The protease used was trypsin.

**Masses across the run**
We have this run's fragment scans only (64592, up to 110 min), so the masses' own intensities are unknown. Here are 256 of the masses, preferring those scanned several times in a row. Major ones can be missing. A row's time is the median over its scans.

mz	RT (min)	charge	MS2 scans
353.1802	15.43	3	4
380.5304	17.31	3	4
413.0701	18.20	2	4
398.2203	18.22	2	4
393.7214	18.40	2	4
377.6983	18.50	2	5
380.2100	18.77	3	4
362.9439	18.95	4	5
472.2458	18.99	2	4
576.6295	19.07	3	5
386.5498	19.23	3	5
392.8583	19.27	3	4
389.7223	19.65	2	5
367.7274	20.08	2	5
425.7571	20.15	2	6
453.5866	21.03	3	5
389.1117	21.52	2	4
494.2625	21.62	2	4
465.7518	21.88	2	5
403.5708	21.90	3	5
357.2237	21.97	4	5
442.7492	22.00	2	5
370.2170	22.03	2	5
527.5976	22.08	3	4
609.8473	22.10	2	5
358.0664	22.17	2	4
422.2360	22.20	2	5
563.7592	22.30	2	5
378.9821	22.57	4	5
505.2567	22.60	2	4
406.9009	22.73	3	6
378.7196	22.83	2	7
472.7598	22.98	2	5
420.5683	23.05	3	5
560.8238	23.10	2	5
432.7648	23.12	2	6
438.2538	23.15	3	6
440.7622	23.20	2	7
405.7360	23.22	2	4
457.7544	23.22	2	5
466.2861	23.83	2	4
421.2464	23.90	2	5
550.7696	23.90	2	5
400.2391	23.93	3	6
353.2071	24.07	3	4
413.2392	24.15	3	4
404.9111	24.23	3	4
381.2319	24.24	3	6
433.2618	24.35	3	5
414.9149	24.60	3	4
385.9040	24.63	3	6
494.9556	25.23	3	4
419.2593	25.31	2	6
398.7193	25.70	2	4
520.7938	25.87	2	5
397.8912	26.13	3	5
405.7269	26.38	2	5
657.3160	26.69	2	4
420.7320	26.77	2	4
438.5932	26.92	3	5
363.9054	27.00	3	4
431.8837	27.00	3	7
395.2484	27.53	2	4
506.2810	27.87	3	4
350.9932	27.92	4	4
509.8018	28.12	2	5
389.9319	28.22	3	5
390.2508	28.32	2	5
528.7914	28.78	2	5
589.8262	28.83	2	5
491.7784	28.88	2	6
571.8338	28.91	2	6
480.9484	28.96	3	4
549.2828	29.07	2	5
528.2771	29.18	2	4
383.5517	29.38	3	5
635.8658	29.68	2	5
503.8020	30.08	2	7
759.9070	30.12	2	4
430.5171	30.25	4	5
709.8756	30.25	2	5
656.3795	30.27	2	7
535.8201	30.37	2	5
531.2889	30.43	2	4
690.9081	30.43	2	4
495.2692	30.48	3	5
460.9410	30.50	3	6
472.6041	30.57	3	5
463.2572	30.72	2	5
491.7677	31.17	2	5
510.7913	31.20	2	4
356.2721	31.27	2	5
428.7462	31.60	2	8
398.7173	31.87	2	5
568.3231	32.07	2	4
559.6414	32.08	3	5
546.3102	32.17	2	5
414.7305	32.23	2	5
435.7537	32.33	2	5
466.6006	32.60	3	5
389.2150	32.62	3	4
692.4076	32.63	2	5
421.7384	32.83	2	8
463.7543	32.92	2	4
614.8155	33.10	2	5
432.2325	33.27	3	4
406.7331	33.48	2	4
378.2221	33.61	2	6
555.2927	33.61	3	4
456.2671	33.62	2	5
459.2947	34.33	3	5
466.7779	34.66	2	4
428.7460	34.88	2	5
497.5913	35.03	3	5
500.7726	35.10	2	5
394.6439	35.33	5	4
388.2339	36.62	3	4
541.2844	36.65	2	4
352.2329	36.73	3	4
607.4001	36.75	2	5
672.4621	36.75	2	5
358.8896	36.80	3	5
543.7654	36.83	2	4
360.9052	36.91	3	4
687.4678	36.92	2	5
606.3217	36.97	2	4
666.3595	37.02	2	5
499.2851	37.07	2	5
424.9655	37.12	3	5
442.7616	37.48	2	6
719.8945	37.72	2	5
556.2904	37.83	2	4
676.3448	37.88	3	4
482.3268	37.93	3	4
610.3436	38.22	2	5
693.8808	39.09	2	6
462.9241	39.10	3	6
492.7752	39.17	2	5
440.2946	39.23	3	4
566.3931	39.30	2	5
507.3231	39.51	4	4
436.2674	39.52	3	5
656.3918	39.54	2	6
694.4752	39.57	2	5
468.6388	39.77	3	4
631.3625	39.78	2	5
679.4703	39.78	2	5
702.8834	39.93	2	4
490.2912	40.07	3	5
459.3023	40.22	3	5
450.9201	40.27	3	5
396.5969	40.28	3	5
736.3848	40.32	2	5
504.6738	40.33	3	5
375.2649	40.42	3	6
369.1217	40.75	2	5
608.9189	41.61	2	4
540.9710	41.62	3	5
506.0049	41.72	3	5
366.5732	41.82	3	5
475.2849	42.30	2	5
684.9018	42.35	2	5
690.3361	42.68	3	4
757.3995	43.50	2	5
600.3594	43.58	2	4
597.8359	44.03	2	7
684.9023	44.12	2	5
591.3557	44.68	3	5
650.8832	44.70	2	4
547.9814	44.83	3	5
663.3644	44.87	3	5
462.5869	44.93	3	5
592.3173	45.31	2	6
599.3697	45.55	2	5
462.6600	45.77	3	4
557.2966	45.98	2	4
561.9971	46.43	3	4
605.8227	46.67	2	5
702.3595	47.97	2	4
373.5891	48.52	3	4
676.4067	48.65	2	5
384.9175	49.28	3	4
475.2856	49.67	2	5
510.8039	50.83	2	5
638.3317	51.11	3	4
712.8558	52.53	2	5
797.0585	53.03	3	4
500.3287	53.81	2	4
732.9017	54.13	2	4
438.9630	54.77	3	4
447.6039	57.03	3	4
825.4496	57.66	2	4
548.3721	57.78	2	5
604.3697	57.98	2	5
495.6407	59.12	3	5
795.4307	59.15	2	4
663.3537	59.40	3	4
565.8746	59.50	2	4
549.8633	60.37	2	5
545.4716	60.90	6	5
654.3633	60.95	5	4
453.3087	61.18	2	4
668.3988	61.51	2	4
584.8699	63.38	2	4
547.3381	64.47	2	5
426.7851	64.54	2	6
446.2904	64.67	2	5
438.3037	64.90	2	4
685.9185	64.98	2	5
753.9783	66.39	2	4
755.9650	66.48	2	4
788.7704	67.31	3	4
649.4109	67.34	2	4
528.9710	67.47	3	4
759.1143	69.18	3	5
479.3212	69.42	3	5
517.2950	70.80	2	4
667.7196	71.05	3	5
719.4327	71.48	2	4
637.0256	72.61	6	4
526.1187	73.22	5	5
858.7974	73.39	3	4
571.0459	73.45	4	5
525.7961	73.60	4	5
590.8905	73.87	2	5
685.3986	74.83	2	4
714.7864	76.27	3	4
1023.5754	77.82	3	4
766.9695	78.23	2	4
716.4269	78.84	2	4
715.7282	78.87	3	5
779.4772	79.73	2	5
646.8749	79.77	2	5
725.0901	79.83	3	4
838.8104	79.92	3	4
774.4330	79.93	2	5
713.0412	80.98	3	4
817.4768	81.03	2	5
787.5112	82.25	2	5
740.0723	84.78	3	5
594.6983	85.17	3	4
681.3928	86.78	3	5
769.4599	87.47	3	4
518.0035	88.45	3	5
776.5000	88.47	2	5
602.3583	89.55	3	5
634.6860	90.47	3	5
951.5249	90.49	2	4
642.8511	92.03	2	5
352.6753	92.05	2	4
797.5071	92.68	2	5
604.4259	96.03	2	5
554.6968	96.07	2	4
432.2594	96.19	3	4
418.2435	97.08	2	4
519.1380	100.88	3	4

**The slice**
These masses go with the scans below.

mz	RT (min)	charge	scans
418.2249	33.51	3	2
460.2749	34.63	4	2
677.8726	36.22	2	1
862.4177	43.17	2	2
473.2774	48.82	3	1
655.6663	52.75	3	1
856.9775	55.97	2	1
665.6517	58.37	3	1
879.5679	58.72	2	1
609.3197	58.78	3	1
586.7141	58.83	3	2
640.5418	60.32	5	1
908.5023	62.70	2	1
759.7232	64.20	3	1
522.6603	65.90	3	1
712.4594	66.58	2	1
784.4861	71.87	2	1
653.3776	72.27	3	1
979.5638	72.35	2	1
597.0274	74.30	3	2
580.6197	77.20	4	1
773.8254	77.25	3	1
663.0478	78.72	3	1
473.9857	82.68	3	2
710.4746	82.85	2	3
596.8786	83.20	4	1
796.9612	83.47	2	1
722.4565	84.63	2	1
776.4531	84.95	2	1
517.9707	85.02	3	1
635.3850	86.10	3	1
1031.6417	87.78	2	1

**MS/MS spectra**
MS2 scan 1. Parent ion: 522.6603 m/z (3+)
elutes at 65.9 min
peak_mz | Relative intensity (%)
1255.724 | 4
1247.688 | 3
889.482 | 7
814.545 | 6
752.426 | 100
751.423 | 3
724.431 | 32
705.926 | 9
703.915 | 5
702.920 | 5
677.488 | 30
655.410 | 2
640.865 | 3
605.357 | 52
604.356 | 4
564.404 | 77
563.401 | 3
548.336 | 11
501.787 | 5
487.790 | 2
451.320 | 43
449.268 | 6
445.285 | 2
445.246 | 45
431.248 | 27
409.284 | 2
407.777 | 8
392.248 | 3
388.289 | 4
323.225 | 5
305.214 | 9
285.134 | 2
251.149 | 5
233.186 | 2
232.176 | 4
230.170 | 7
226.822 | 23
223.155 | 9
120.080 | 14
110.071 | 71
Peak identities: 110.071 is Imm-H, 120.080 is Imm-F, 223.155 is int(HI-CO), 251.149 is int(HI), 285.134 is int(FH), 305.214 is intact tag, 392.248 is b1, 407.777 is y4 2+, 445.246 is b6 2+, 449.268 is b2, 451.320 is y1, 501.787 is b7 2+, 548.336 is b3, 564.404 is y2, 605.357 is b4, 677.488 is y3, 724.431 is a5, 752.426 is b5, 814.545 is y4, 889.482 is b6
Top hit: [TMTpro]-SGVGFHILK[TMTpro] (confidence 0.99)

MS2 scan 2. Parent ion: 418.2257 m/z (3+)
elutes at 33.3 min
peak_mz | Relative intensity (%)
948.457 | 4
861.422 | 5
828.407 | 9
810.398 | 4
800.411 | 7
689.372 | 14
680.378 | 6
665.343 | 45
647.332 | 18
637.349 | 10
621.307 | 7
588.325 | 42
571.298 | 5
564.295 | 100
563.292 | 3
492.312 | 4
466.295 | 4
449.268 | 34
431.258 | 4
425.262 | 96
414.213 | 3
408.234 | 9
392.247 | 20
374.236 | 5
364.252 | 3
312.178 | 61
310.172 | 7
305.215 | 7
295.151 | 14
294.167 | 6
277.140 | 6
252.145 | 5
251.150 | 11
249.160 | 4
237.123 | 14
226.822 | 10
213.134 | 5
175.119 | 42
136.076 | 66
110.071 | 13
Peak identities: 110.071 is Imm-H, 136.076 is Imm-Y, 175.119 is y1, 213.134 is y3 2+, 251.150 is int(LH), 294.167 is y2-H2O, 295.151 is y2-NH3, 305.215 is intact tag, 312.178 is y2, 364.252 is a1, 392.247 is b1, 408.234 is y3-NH3, 414.213 is int(YLH), 425.262 is y3, 431.258 is b2-H2O, 449.268 is b2, 564.295 is b3, 571.298 is y4-NH3, 588.325 is y4, 637.349 is a4, 647.332 is b4-H2O, 665.343 is b4, 689.372 is y5, 800.411 is a5, 810.398 is b5-H2O, 828.407 is b5, 861.422 is y7
Top hit: [TMTpro]-SGDTYLHR (confidence 0.99)

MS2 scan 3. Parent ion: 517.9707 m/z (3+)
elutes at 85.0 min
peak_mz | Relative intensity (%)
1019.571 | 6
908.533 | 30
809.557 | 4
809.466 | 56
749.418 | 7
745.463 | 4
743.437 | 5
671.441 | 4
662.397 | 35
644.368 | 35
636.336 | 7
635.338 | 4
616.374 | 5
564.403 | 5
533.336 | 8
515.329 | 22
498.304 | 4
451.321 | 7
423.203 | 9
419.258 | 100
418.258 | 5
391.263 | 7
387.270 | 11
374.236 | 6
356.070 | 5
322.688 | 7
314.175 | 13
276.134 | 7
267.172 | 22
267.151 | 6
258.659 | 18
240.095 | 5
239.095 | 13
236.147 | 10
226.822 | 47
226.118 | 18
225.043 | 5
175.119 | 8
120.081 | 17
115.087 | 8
Peak identities: 120.081 is Imm-F, 175.119 is y1, 226.118 is int(PQ), 276.134 is int(FQ), 387.270 is y3, 391.263 is a1, 419.258 is b1, 423.203 is int(FFQ), 498.304 is b2-H2O, 515.329 is y4, 616.374 is a3, 644.368 is b3, 662.397 is y5, 743.437 is b4, 809.466 is y6, 908.533 is y7, 1019.571 is b6-H2O
Top hit: [TMTpro]-NPQVFFQVLR (confidence 0.99)

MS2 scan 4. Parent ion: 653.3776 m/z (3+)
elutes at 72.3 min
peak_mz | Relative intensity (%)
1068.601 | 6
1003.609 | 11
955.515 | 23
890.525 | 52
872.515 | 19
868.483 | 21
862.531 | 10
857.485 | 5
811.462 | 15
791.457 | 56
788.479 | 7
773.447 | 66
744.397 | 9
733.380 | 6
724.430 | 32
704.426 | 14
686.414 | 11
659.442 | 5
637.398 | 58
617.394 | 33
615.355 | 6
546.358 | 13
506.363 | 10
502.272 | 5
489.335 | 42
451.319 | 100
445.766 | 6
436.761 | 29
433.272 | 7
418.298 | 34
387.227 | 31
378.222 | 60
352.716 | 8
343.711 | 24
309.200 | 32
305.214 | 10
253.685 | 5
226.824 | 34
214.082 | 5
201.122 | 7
Peak identities: 201.122 is int(LS), 305.214 is intact tag, 418.298 is b1, 451.319 is y1, 489.335 is b2, 617.394 is b3, 637.398 is y2, 686.414 is b4-H2O, 704.426 is b4, 724.430 is y3, 773.447 is b5-H2O, 791.457 is b5, 811.462 is y4, 862.531 is a6, 868.483 is y5, 872.515 is b6-H2O, 890.525 is b6, 955.515 is y6, 1003.609 is b7, 1068.601 is y7
Top hit: [TMTpro]-LAQSSVLSGSSWK[TMTpro] (confidence 0.99)
Probably mixed in: [TMTpro]-QLLEAEDLEIQAQR (3+, m/z 654.03): 502.272 is y4, 546.358 is b2, 615.355 is y5, 659.442 is b3, 744.397 is y6, 788.479 is b4, 857.485 is y7

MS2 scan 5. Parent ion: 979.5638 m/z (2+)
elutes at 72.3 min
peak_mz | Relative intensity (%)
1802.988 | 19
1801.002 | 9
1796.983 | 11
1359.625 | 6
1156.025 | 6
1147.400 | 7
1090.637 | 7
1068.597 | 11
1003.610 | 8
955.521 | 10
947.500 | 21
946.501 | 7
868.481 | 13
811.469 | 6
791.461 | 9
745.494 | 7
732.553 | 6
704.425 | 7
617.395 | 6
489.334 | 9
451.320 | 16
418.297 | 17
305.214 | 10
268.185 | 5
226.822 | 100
The same neutral mass as scan 4, at another charge and at about the same time. Shared peaks include scan 4's b4, b5, b7, y1, y4, y5, y6 and y7.
Peak identities: 305.214 is intact tag, 418.297 is b1, 451.320 is y1, 489.334 is b2, 617.395 is b3, 704.425 is b4, 791.461 is b5, 811.469 is y4, 868.481 is y5, 955.521 is y6, 1003.610 is b7, 1068.597 is y7, 1090.637 is b8
Top hit: [TMTpro]-LAQSSVLSGSSWK[TMTpro] (confidence 0.99)

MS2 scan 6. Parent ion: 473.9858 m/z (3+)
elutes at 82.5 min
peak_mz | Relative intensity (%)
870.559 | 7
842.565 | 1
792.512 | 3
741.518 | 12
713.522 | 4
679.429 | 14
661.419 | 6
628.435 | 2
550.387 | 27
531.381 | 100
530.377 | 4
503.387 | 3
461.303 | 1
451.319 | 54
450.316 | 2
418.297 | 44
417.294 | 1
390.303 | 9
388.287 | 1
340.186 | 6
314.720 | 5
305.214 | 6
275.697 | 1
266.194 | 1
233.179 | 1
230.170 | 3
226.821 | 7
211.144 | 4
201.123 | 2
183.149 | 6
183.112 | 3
Peak identities: 183.149 is int(LP-CO), 211.144 is int(LP), 275.697 is y2 2+, 305.214 is intact tag, 340.186 is int(PLE), 390.303 is a1, 418.297 is b1, 451.319 is y1, 503.387 is a2, 531.381 is b2, 550.387 is y2, 628.435 is b3, 661.419 is y3-H2O, 679.429 is y3, 713.522 is a4, 741.518 is b4, 792.512 is y4, 842.565 is a5, 870.559 is b5
Top hit: [TMTpro]-ILPLEVK[TMTpro] (confidence 0.99)

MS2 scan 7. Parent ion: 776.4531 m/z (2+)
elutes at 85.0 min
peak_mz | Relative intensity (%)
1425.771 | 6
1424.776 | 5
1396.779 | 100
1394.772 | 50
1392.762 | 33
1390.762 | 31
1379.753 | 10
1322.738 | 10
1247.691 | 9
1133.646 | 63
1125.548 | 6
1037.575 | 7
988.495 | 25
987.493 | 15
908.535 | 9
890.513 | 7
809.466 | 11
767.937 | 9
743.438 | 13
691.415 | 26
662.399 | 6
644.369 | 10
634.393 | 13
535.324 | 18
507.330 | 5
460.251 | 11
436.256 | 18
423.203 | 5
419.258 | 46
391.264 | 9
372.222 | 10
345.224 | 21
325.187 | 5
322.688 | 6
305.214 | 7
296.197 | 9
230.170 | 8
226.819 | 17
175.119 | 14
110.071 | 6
Same neutral mass as scan 3, at another charge and at about the same time. Shared peaks include scan 3's b1, b3, b4, y1, y5, y6 and y7.
Peak identities: 175.119 is y1, 305.214 is intact tag, 325.187 is int(PQV), 391.264 is a1, 419.258 is b1, 423.203 is int(FFQ), 644.369 is b3, 662.399 is y5, 743.438 is b4, 767.937 is precursor-NH3 2+, 809.466 is y6, 890.513 is b5, 908.535 is y7, 1037.575 is b6, 1133.646 is y9
Top hit: [TMTpro]-NPQVFFQVLR (confidence 0.99)

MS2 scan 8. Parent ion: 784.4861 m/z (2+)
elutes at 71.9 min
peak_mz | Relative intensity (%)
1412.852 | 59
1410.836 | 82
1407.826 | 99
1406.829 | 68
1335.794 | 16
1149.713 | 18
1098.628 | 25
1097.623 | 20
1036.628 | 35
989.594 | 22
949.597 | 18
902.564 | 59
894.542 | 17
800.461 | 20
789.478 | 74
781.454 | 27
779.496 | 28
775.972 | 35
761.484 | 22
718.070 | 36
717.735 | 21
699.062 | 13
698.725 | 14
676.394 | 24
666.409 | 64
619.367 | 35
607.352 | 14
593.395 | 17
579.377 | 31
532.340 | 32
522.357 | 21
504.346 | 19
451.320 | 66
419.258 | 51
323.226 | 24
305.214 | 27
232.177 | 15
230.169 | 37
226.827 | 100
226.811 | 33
Peak identities: 305.214 is intact tag, 419.258 is b1, 451.320 is y1, 504.346 is a2, 532.340 is b2, 579.377 is y2, 619.367 is b3, 666.409 is y3, 676.394 is b4, 761.484 is y4-H2O, 775.972 is precursor-NH3 2+, 779.496 is y4, 789.478 is b5, 902.564 is b6, 949.597 is y6, 989.594 is b7, 1036.628 is y7, 1149.713 is y8
Top hit: [TMTpro]-NLSGLLSQK[TMTpro] (confidence 0.99)

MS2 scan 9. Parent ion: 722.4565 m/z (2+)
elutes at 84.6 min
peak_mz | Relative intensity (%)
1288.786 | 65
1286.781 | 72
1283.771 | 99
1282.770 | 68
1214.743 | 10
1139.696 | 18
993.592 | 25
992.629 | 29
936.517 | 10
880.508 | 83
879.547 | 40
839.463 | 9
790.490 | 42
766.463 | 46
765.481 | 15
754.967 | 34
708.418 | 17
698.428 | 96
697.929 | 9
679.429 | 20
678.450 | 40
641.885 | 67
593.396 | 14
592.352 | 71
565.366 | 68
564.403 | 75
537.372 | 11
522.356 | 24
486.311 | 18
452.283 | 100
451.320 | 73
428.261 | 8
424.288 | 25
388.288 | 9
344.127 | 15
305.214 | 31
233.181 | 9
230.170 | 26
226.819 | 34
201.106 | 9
Peak identities: 305.214 is intact tag, 424.288 is a1, 451.320 is y1, 452.283 is b1, 537.372 is a2, 564.403 is y2, 565.366 is b2, 678.450 is b3, 679.429 is y3, 765.481 is b4, 766.463 is y4, 879.547 is y5, 880.508 is b5, 992.629 is y6, 993.592 is b6
Top hit: [TMTpro]-FILSDLK[TMTpro] (confidence 0.99)

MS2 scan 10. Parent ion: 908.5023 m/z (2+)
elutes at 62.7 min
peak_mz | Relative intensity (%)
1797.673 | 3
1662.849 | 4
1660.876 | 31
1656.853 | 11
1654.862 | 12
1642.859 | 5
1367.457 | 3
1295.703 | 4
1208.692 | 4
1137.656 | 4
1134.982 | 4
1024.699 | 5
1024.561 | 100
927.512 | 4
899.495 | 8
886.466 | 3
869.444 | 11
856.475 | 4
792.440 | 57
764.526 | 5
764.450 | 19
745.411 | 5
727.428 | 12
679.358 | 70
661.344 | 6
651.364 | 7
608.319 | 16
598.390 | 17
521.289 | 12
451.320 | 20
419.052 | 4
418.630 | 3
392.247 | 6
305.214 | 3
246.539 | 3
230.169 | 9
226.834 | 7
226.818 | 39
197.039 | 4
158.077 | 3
Peak identities: 305.214 is intact tag, 392.247 is b1, 451.320 is y1, 521.289 is b2, 598.390 is y2, 608.319 is b3, 651.364 is a4, 661.344 is b4-H2O, 679.358 is b4, 727.428 is y3, 764.450 is a5, 792.440 is b5, 856.475 is y4, 899.495 is precursor-H2O 2+, 927.512 is y5, 1024.561 is y6, 1137.656 is y7, 1208.692 is y8, 1295.703 is y9
Top hit: [TMTpro]-SESAIPAEQ[Deamidated]FK[TMTpro] (confidence 0.99)

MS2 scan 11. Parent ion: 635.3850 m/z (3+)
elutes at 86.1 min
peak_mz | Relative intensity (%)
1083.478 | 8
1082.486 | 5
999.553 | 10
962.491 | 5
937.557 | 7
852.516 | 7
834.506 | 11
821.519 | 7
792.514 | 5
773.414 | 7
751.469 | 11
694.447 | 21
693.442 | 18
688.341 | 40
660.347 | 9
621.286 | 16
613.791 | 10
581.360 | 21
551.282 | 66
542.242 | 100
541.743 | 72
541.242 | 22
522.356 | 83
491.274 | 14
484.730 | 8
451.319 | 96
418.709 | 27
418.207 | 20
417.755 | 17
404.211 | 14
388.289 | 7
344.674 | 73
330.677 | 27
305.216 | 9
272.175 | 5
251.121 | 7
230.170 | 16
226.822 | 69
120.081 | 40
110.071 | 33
Peak identities: 305.216 is intact tag, 451.319 is y1, 581.360 is b2, 693.442 is y3, 694.447 is b3, 751.469 is b4, 792.514 is y4, 834.506 is b5-H2O, 852.516 is b5, 999.553 is b6
Top hit: [TMTpro]-YILGTM[Oxidation]LVELK[TMTpro] (confidence 0.99)

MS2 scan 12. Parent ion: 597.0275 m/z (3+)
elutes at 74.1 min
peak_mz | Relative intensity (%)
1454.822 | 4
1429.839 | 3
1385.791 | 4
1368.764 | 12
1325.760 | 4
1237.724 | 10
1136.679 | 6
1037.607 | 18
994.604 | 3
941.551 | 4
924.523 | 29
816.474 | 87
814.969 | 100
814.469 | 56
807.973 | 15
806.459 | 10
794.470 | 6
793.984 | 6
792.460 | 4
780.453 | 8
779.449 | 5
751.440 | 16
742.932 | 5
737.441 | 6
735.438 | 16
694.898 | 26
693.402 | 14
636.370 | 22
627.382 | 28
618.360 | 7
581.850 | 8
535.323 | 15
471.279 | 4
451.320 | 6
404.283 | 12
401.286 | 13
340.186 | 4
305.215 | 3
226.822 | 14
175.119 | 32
Peak identities: 175.119 is y1, 305.215 is intact tag, 340.186 is int(PEI), 401.286 is y3, 404.283 is b1, 471.279 is y8 2+, 535.323 is b2, 581.850 is b8 2+, 618.360 is b3-H2O, 627.382 is y5, 636.370 is b3, 693.402 is y12 2+, 694.898 is b10 2+, 735.438 is b4, 742.932 is b11-NH3 2+, 751.440 is b11 2+, 924.523 is y8-NH3, 941.551 is y8, 1037.607 is y9-NH3, 1136.679 is y10-NH3, 1237.724 is y11-NH3, 1368.764 is y12-NH3, 1385.791 is y12
Top hit: [TMTpro]-VMTVLGTRPEIIR (confidence 0.99)

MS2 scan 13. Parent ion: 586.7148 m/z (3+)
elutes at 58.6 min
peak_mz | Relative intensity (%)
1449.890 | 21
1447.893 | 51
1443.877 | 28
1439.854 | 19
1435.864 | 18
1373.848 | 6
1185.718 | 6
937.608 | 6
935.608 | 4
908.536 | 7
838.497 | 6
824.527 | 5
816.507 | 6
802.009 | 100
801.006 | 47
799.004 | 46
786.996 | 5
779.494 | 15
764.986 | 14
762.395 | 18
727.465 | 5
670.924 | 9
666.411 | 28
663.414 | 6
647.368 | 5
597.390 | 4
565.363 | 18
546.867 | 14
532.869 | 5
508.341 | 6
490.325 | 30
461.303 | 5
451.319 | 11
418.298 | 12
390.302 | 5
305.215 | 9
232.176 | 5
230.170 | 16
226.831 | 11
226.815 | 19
Peak identities: 305.215 is intact tag, 390.302 is a1, 418.298 is b1, 451.319 is y1, 490.325 is b3 2+, 508.341 is y2, 546.867 is b4 2+, 565.363 is y3, 597.390 is b5 2+, 666.411 is y4, 670.924 is y7 2+, 779.494 is y5, 908.536 is y6
Top hit: [TMTpro]-LK[TMTpro]EITGGK[TMTpro] (confidence 0.99)

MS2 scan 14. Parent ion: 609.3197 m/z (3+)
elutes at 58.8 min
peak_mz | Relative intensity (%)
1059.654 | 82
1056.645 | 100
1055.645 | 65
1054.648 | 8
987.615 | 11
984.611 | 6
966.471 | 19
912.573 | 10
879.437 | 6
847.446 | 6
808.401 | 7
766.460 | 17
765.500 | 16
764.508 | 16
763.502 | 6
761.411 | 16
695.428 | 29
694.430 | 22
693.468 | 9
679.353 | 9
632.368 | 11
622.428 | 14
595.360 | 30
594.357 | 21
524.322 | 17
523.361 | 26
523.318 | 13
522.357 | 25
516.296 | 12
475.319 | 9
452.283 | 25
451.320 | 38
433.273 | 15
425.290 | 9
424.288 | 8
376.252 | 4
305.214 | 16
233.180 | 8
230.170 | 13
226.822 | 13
Peak identities: 305.214 is intact tag, 433.273 is b1, 516.296 is y4, 632.368 is b3, 679.353 is y5, 761.411 is b4, 808.401 is y6, 879.437 is y7, 966.471 is y8
Top hit: [TMTpro]-QAQEVSAEYPMIR (confidence 0.90)

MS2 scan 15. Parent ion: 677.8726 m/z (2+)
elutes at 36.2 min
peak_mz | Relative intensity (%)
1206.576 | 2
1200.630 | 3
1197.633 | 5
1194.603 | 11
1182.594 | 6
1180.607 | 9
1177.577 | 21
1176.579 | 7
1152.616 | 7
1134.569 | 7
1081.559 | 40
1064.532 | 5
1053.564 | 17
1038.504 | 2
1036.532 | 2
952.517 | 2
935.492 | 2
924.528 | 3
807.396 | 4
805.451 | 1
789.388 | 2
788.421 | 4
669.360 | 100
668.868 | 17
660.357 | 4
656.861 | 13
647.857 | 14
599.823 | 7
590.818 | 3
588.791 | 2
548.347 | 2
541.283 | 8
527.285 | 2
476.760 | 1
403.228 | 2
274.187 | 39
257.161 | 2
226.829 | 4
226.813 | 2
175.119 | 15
Peak identities: 175.119 is y1, 257.161 is y2-NH3, 274.187 is y2, 403.228 is y3, 476.760 is b5 2+, 541.283 is b6 2+, 548.347 is b2, 590.818 is b7 2+, 660.357 is b3-NH3, 668.868 is precursor-H2O 2+, 669.360 is precursor-NH3 2+, 788.421 is b4-NH3, 789.388 is y6-H2O, 805.451 is b4, 807.396 is y6, 935.492 is b5-NH3, 952.517 is b5, 1053.564 is a6, 1064.532 is b6-NH3, 1081.559 is b6
Top hit: [TMTpro]-SREQFEVR (confidence 0.99)

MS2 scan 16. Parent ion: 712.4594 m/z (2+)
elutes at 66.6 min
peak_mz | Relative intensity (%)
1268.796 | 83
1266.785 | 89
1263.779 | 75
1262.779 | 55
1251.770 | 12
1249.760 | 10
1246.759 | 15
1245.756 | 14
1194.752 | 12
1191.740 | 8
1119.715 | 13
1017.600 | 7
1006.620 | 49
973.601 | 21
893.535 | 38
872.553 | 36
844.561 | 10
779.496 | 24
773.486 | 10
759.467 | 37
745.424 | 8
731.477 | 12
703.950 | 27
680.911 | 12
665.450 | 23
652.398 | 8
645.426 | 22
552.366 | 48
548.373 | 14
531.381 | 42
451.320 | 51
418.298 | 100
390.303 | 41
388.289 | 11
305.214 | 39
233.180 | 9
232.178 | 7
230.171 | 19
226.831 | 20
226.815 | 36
Peak identities: 305.214 is intact tag, 390.303 is a1, 418.298 is b1, 451.320 is y1, 531.381 is b2, 552.366 is y2, 645.426 is b3, 665.450 is y3, 703.950 is precursor-NH3 2+, 731.477 is a4, 759.467 is b4, 779.496 is y4, 844.561 is a5, 872.553 is b5, 893.535 is y5, 973.601 is b6, 1006.620 is y6
Top hit: [TMTpro]-IINNLTK[TMTpro] (confidence 0.99)

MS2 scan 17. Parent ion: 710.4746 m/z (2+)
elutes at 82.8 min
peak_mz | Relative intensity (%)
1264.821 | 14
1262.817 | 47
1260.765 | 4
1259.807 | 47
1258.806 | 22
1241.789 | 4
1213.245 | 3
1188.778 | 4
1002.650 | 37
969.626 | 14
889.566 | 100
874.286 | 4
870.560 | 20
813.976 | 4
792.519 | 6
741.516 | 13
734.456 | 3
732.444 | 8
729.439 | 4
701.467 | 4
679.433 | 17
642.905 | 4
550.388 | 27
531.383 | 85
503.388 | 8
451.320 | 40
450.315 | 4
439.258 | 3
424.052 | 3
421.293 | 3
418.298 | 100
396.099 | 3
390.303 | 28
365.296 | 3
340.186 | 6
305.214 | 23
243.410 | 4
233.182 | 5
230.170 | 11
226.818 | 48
Same neutral mass as scan 6, at another charge and at about the same time. The peaks in common include scan 6's b1, b2, b4, b5, y1, y2, y3 and y4.
Peak identities: 305.214 is intact tag, 340.186 is int(PLE), 390.303 is a1, 418.298 is b1, 439.258 is int(PLEV), 451.320 is y1, 503.388 is a2, 531.383 is b2, 550.388 is y2, 679.433 is y3, 701.467 is precursor-H2O 2+, 741.516 is b4, 792.519 is y4, 870.560 is b5, 889.566 is y5, 969.626 is b6, 1002.650 is y6
Top hit: [TMTpro]-ILPLEVK[TMTpro] (confidence 0.99)

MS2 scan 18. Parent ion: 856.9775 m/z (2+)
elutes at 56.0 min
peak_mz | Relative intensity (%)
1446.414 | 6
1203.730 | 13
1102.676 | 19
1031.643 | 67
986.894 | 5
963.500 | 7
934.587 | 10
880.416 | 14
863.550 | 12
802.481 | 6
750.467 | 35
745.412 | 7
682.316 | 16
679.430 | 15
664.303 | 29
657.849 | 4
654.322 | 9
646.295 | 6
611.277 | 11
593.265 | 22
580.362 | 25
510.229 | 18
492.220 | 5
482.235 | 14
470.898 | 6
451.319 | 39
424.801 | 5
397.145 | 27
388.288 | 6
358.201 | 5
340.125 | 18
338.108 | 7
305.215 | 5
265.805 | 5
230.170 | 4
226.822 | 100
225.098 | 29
Peak identities: 225.098 is b2, 305.215 is intact tag, 340.125 is b3, 397.145 is b4, 451.319 is y1, 482.235 is a5, 492.220 is b5-H2O, 510.229 is b5, 580.362 is y2, 593.265 is b6-H2O, 611.277 is b6, 654.322 is a7, 664.303 is b7-H2O, 679.430 is y3, 682.316 is b7, 750.467 is y4, 863.550 is y5, 934.587 is y6, 1031.643 is y7, 1102.676 is y8, 1203.730 is y9
Top hit: SHDGLTAPAIAVEK[TMTpro] (confidence 0.99)

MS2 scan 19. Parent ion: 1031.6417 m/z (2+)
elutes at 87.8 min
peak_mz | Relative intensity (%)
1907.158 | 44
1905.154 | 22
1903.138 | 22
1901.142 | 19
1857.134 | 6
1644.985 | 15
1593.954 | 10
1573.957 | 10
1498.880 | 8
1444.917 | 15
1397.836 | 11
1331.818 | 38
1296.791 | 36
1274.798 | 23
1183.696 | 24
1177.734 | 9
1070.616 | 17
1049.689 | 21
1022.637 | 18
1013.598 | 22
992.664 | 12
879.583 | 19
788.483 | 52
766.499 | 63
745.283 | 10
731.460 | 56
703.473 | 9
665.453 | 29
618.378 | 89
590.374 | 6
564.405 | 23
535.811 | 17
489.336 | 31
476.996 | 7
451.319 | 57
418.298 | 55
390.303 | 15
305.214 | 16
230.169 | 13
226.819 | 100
Peak identities: 305.214 is intact tag, 390.303 is a1, 418.298 is b1, 451.319 is y1, 489.336 is b2, 564.405 is y2, 618.378 is b3, 665.453 is y3, 731.460 is b4, 766.499 is y4, 788.483 is b5, 879.583 is y5, 992.664 is y6, 1013.598 is b7, 1022.637 is precursor-H2O 2+, 1049.689 is y7, 1070.616 is b8, 1183.696 is b9, 1274.798 is y9, 1296.791 is b10, 1331.818 is y10, 1397.836 is b11, 1444.917 is y11, 1498.880 is b12, 1573.957 is y12, 1593.954 is b13-H2O, 1644.985 is y13
Top hit: [TMTpro]-LAELGPQGLITTLK[TMTpro] (confidence 0.99)

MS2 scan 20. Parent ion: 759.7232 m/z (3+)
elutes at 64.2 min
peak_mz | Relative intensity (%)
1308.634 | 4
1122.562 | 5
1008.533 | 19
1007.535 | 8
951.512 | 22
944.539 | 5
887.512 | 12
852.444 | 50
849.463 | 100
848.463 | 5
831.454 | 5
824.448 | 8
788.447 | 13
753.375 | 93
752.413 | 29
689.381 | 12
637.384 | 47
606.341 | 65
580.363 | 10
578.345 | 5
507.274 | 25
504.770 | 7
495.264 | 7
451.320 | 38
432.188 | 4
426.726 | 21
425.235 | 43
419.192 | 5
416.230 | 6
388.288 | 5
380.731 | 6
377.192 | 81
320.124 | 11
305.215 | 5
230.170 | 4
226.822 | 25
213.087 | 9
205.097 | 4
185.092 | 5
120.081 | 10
Peak identities: 120.081 is Imm-F, 185.092 is int(PD-CO), 205.097 is int(GF), 213.087 is int(PD), 305.215 is intact tag, 320.124 is int(GFD), 416.230 is y5-H2O 2+, 419.192 is int(VGFD), 425.235 is y5 2+, 451.320 is y1, 495.264 is y7-H2O 2+, 507.274 is b2, 578.345 is a3, 580.363 is y2, 606.341 is b3, 637.384 is y3, 689.381 is b4-CH4SO, 752.413 is y4, 753.375 is b4, 788.447 is b5-CH4SO, 824.448 is a5, 831.454 is y5-H2O, 849.463 is y5, 852.444 is b5, 887.512 is b6-CH4SO, 944.539 is b7-CH4SO, 951.512 is b6, 1007.535 is y7, 1008.533 is b7, 1122.562 is y8, 1308.634 is y10-H2O
Top hit: [TMTpro]-SDVM[Oxidation]VVGFDGTPDGEK[TMTpro] (confidence 0.99)

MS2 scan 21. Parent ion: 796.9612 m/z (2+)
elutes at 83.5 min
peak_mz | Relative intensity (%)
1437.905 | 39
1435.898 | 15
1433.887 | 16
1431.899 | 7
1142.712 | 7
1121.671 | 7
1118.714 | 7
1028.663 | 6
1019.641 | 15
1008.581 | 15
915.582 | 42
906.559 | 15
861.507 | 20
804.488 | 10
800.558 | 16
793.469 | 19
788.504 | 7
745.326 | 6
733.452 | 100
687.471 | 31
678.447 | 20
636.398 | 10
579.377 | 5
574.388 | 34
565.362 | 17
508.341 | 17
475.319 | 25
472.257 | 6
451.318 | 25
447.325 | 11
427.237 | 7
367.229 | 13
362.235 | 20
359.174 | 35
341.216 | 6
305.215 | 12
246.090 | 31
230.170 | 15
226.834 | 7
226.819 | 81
Peak identities: 246.090 is b2, 305.215 is intact tag, 341.216 is int(NLI), 359.174 is b3, 451.318 is y1, 472.257 is b4, 508.341 is y2, 579.377 is y3, 636.398 is y4, 733.452 is y5, 804.488 is y6, 861.507 is y7, 1008.581 is y8, 1121.671 is y9
Top hit: MNLILFGAPGAGK[TMTpro] (confidence 0.99)

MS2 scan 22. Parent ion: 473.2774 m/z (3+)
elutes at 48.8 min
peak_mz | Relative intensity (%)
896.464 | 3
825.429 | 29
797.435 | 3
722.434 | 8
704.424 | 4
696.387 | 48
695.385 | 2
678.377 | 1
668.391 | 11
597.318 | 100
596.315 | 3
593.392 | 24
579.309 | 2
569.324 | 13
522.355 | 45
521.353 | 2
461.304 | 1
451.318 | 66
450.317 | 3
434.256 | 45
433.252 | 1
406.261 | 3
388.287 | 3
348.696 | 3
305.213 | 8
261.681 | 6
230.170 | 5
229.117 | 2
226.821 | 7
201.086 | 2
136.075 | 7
Peak identities: 136.075 is Imm-Y, 201.086 is int(EA), 229.117 is int(VE), 261.681 is y2 2+, 305.213 is intact tag, 406.261 is a1, 434.256 is b1, 451.318 is y1, 522.355 is y2, 569.324 is a2, 579.309 is b2-H2O, 593.392 is y3, 597.318 is b2, 668.391 is a3, 678.377 is b3-H2O, 696.387 is b3, 704.424 is y4-H2O, 722.434 is y4, 797.435 is a4, 825.429 is b4, 896.464 is b5
Top hit: [TMTpro]-EYVEAAK[TMTpro] (confidence 0.99)

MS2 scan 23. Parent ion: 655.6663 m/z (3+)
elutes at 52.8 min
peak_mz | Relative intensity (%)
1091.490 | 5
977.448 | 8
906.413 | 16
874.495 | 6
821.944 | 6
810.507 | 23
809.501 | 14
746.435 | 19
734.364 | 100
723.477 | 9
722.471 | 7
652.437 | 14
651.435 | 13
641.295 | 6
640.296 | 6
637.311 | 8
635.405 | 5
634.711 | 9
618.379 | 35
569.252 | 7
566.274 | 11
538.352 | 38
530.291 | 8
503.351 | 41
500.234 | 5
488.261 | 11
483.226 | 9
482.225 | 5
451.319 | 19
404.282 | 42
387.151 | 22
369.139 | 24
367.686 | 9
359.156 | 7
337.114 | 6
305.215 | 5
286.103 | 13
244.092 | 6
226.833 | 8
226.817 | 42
Peak identities: 244.092 is int(DQ), 305.215 is intact tag, 367.686 is y6 2+, 404.282 is b1, 488.261 is int(PAYR), 503.351 is b2, 566.274 is y4, 618.379 is b3, 637.311 is y5, 734.364 is y6, 746.435 is b4, 874.495 is b5, 906.413 is y8, 977.448 is y9, 1091.490 is y10
Top hit: [TMTpro]-VVDQQNAGDPAYRPM (confidence 0.99)

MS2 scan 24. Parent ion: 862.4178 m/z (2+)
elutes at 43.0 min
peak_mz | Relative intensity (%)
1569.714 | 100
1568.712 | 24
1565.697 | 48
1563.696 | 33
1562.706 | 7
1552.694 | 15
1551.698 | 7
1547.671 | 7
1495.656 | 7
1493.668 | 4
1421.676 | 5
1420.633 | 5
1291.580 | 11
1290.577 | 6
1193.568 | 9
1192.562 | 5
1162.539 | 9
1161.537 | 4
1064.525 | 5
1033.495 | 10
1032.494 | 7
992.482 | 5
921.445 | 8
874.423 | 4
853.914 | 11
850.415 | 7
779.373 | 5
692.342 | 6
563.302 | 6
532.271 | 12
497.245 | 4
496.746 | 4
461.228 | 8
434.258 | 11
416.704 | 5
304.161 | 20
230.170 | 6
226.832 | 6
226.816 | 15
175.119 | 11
Peak identities: 175.119 is y1, 304.161 is y2, 434.258 is b1, 532.271 is y4, 563.302 is b2, 692.342 is b3, 779.373 is b4, 850.415 is b5, 874.423 is y8, 921.445 is b6, 992.482 is b7, 1032.494 is y10, 1161.537 is y11, 1192.562 is b9, 1290.577 is y12
Top hit: [TMTpro]-EEESAAAAEVEER (confidence 0.99)

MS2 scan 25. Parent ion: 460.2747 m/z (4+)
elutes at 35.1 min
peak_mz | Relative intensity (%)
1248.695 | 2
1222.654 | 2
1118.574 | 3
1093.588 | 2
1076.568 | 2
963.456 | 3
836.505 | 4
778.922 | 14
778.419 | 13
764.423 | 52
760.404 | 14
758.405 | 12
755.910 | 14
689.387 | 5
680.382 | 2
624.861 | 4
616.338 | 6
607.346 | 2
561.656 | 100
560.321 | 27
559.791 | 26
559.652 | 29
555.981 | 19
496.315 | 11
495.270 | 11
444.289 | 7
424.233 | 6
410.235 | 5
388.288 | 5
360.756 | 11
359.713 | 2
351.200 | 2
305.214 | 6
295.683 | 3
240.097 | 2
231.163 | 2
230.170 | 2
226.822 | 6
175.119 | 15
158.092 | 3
Peak identities: 158.092 is y1-NH3, 175.119 is y1, 231.163 is b1 2+, 295.683 is b2 2+, 305.214 is intact tag, 351.200 is b3-NH3 2+, 359.713 is b3 2+, 360.756 is y3 2+, 424.233 is b4 2+, 495.270 is b6 2+, 496.315 is y6 2+, 559.791 is b7 2+, 616.338 is b8 2+, 624.861 is y8 2+, 680.382 is y9-H2O 2+, 689.387 is y9 2+, 1118.574 is b7
Top hit: [TMTpro]-REQEAAELK[TMTpro]R (confidence 0.99)

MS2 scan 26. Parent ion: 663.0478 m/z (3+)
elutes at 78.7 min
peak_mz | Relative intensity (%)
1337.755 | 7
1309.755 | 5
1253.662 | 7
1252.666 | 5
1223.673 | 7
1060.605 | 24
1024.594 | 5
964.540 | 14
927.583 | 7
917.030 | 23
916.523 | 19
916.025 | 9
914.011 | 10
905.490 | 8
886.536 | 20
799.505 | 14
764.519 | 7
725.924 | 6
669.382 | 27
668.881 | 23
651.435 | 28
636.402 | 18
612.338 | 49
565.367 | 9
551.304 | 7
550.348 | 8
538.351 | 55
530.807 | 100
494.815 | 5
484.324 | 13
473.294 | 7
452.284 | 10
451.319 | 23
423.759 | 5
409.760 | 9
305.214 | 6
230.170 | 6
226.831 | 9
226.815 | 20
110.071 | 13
Peak identities: 110.071 is Imm-H, 305.214 is intact tag, 452.284 is b1, 484.324 is y4, 551.304 is b8 2+, 565.367 is b2, 636.402 is b3, 799.505 is y7, 886.536 is y8, 964.540 is b7, 1252.666 is y12, 1253.662 is y12 13C
Top hit: [TMTpro]-FLAVGGDHSTTLPVLR (confidence 0.99)
Probably mixed in: [TMTpro]-RAQSVVDYLISK[TMTpro] (3+, m/z 663.07): 451.319 is y1, 538.351 is y2, 651.435 is y3, 764.519 is y4, 927.583 is y5, 1060.605 is b7, 1223.673 is b8

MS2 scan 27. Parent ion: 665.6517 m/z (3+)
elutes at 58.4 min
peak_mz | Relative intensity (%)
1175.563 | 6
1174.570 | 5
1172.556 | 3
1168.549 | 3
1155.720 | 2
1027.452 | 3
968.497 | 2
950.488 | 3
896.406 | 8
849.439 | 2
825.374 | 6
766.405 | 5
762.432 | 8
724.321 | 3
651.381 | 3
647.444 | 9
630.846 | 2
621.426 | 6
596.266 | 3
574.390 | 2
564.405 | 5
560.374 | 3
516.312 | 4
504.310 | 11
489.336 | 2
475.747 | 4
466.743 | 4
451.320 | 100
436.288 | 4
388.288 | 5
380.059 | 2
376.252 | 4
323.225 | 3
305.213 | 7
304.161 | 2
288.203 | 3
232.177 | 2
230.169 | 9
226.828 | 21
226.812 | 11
Peak identities: 304.161 is y2, 305.213 is intact tag, 376.252 is b1, 504.310 is b2, 596.266 is y4, 651.381 is b3, 724.321 is y5, 766.405 is b4, 825.374 is y6, 849.439 is b5-H2O, 896.406 is y7, 950.488 is b6-H2O, 968.497 is b6, 1027.452 is y8
Top hit: [TMTpro]-AQFDTTMATQYEER (confidence 0.99)

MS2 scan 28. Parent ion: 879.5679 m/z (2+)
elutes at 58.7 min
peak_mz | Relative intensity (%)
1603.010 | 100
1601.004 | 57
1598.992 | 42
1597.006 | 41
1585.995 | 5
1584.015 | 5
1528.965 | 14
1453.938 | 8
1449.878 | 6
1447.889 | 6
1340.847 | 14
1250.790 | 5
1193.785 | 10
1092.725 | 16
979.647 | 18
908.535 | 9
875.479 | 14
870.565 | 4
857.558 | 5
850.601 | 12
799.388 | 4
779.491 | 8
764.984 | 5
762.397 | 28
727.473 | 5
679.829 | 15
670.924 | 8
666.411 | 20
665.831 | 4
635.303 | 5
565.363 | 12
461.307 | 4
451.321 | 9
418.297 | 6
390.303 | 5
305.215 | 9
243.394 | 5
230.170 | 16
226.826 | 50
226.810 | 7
Same neutral mass as scan 13, at another charge and at about the same time. Shared peaks include that scan's b1, y1, y3, y4, y5, y6 and y7 2+.
Peak identities: 305.215 is intact tag, 390.303 is a1, 418.297 is b1, 451.321 is y1, 565.363 is y3, 666.411 is y4, 670.924 is y7 2+, 779.491 is y5, 850.601 is b2, 870.565 is precursor-H2O 2+, 908.535 is y6, 979.647 is b3, 1092.725 is b4, 1193.785 is b5, 1250.790 is b6, 1340.847 is y7
Top hit: [TMTpro]-LK[TMTpro]EITGGK[TMTpro] (confidence 0.99)

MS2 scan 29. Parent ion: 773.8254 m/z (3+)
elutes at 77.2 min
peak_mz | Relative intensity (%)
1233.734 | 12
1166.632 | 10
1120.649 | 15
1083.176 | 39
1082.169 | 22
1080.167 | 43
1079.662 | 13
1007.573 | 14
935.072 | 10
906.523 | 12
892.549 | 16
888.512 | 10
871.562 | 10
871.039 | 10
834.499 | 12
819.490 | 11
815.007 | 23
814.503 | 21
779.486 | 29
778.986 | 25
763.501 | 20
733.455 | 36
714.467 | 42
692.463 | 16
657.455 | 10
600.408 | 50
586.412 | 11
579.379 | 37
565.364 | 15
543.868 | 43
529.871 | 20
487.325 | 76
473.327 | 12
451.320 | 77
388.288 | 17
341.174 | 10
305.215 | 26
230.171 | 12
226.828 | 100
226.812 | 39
Peak identities: 305.215 is intact tag, 451.320 is y1, 487.325 is b3 2+, 543.868 is b4 2+, 579.379 is y2, 600.408 is b5 2+, 692.463 is y3, 714.467 is b7 2+, 763.501 is y4, 778.986 is b8 2+, 779.486 is b8 2+ 13C, 814.503 is b9 2+, 815.007 is b9 2+ 13C, 871.039 is b10 2+, 892.549 is y5, 935.072 is b11 2+, 1007.573 is y6, 1120.649 is y7, 1233.734 is y8
Top hit: [TMTpro]-K[TMTpro]VHLLLDEALQK[TMTpro] (confidence 0.99)

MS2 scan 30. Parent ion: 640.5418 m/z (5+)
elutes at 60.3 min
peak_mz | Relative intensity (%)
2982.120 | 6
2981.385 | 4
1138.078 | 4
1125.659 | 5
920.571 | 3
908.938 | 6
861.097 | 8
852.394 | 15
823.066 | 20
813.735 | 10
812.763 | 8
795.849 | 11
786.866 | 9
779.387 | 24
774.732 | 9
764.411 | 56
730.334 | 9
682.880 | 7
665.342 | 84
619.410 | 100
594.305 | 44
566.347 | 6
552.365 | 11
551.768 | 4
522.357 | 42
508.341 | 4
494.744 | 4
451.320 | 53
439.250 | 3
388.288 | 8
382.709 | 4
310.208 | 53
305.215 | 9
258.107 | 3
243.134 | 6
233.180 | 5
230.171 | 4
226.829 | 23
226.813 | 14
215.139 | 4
Peak identities: 215.139 is int(IE-CO), 243.134 is int(IE), 305.215 is intact tag, 310.208 is y3 2+, 451.320 is y1, 522.357 is y2, 594.305 is b3, 619.410 is y3, 665.342 is b4, 764.411 is b5, 774.732 is y15 3+, 779.387 is b16 3+, 823.066 is b17 3+
Top hit: [TMTpro]-SSDAVIEETENHDDK[TMTpro]GMIPAK[TMTpro] (confidence 0.99)

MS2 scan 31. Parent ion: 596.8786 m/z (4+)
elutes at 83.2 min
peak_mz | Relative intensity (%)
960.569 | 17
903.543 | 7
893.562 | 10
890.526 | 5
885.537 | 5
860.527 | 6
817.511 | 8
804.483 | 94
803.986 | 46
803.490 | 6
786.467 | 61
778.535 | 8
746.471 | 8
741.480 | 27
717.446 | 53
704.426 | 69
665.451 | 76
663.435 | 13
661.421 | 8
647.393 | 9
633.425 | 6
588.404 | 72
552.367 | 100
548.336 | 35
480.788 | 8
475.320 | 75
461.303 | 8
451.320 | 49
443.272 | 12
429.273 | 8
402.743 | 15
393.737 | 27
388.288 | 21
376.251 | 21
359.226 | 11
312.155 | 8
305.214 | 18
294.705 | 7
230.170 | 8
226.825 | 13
Peak identities: 305.214 is intact tag, 376.251 is b1, 451.320 is y1, 475.320 is b2, 548.336 is int(K[TMTpro]D), 552.367 is y2, 588.404 is b3, 661.421 is int(K[TMTpro]DI), 663.435 is y6 2+, 665.451 is y3, 704.426 is int(GVK[TMTpro]D), 717.446 is b4, 741.480 is y8 2+, 746.471 is b9 2+, 778.535 is y4, 786.467 is b5-H2O, 803.986 is b10 2+, 804.483 is b5, 860.527 is b11 2+, 885.537 is b6-H2O, 893.562 is y5, 903.543 is b6, 960.569 is b7
Top hit: [TMTpro]-AVLESVGVK[TMTpro]DILTK[TMTpro] (confidence 0.99)

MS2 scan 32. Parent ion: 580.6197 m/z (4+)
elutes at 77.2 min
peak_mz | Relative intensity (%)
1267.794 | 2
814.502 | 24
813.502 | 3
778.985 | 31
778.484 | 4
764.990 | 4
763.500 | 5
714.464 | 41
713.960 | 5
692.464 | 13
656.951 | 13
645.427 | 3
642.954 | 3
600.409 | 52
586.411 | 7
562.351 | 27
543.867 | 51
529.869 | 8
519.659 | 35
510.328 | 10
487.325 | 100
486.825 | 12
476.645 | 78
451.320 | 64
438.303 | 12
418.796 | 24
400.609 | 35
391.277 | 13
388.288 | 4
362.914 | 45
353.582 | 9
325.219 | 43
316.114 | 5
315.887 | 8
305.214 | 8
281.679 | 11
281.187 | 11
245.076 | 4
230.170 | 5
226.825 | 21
Same neutral mass as scan 29, in a different charge state and at about the same time. Shared peaks include scan 29's b4 2+, b5 2+, b7 2+, b8 2+, b9 2+, y1, y3 and y4.
Peak identities: 245.076 is int(DE), 281.679 is y2-NH3 2+, 305.214 is intact tag, 316.114 is int(DEA), 325.219 is b3 3+, 362.914 is b4 3+, 400.609 is b5 3+, 418.796 is b2 2+, 438.303 is b6 3+, 451.320 is y1, 476.645 is b7 3+, 487.325 is b3 2+, 519.659 is b8 3+, 543.867 is b4 2+, 562.351 is y2-NH3, 600.409 is b5 2+, 656.951 is b6 2+, 692.464 is y3, 714.464 is b7 2+, 763.500 is y4, 778.985 is b8 2+, 814.502 is b9 2+
Top hit: [TMTpro]-K[TMTpro]VHLLLDEALQK[TMTpro] (confidence 0.99)

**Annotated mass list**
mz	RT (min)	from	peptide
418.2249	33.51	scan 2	[TMTpro]-SGDTYLHR
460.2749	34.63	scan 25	[TMTpro]-REQEAAELK[TMTpro]R
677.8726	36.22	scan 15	[TMTpro]-SREQFEVR
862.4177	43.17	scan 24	[TMTpro]-EEESAAAAEVEER
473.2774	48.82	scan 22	[TMTpro]-EYVEAAK[TMTpro]
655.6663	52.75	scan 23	[TMTpro]-VVDQQNAGDPAYRPM
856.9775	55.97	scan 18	SHDGLTAPAIAVEK[TMTpro]
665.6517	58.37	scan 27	[TMTpro]-AQFDTTMATQYEER
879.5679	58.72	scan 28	[TMTpro]-LK[TMTpro]EITGGK[TMTpro]
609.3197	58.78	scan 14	[TMTpro]-QAQEVSAEYPMIR
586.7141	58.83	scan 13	[TMTpro]-LK[TMTpro]EITGGK[TMTpro]
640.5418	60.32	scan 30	[TMTpro]-SSDAVIEETENHDDK[TMTpro]GMIPAK[TMTpro]
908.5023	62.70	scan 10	[TMTpro]-SESAIPAEQ[Deamidated]FK[TMTpro]
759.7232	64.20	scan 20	[TMTpro]-SDVM[Oxidation]VVGFDGTPDGEK[TMTpro]
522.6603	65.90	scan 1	[TMTpro]-SGVGFHILK[TMTpro]
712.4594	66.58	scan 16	[TMTpro]-IINNLTK[TMTpro]
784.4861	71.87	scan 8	[TMTpro]-NLSGLLSQK[TMTpro]
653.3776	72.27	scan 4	[TMTpro]-LAQSSVLSGSSWK[TMTpro]
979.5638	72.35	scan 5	[TMTpro]-LAQSSVLSGSSWK[TMTpro]
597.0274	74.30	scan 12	[TMTpro]-VMTVLGTRPEIIR
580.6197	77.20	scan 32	[TMTpro]-K[TMTpro]VHLLLDEALQK[TMTpro]
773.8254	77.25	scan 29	[TMTpro]-K[TMTpro]VHLLLDEALQK[TMTpro]
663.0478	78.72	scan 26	[TMTpro]-FLAVGGDHSTTLPVLR
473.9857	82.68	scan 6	[TMTpro]-ILPLEVK[TMTpro]
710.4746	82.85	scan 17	[TMTpro]-ILPLEVK[TMTpro]
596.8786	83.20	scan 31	[TMTpro]-AVLESVGVK[TMTpro]DILTK[TMTpro]
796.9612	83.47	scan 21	MNLILFGAPGAGK[TMTpro]
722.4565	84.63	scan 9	[TMTpro]-FILSDLK[TMTpro]
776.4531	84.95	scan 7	[TMTpro]-NPQVFFQVLR
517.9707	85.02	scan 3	[TMTpro]-NPQVFFQVLR
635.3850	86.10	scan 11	[TMTpro]-YILGTM[Oxidation]LVELK[TMTpro]
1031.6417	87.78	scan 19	[TMTpro]-LAELGPQGLITTLK[TMTpro]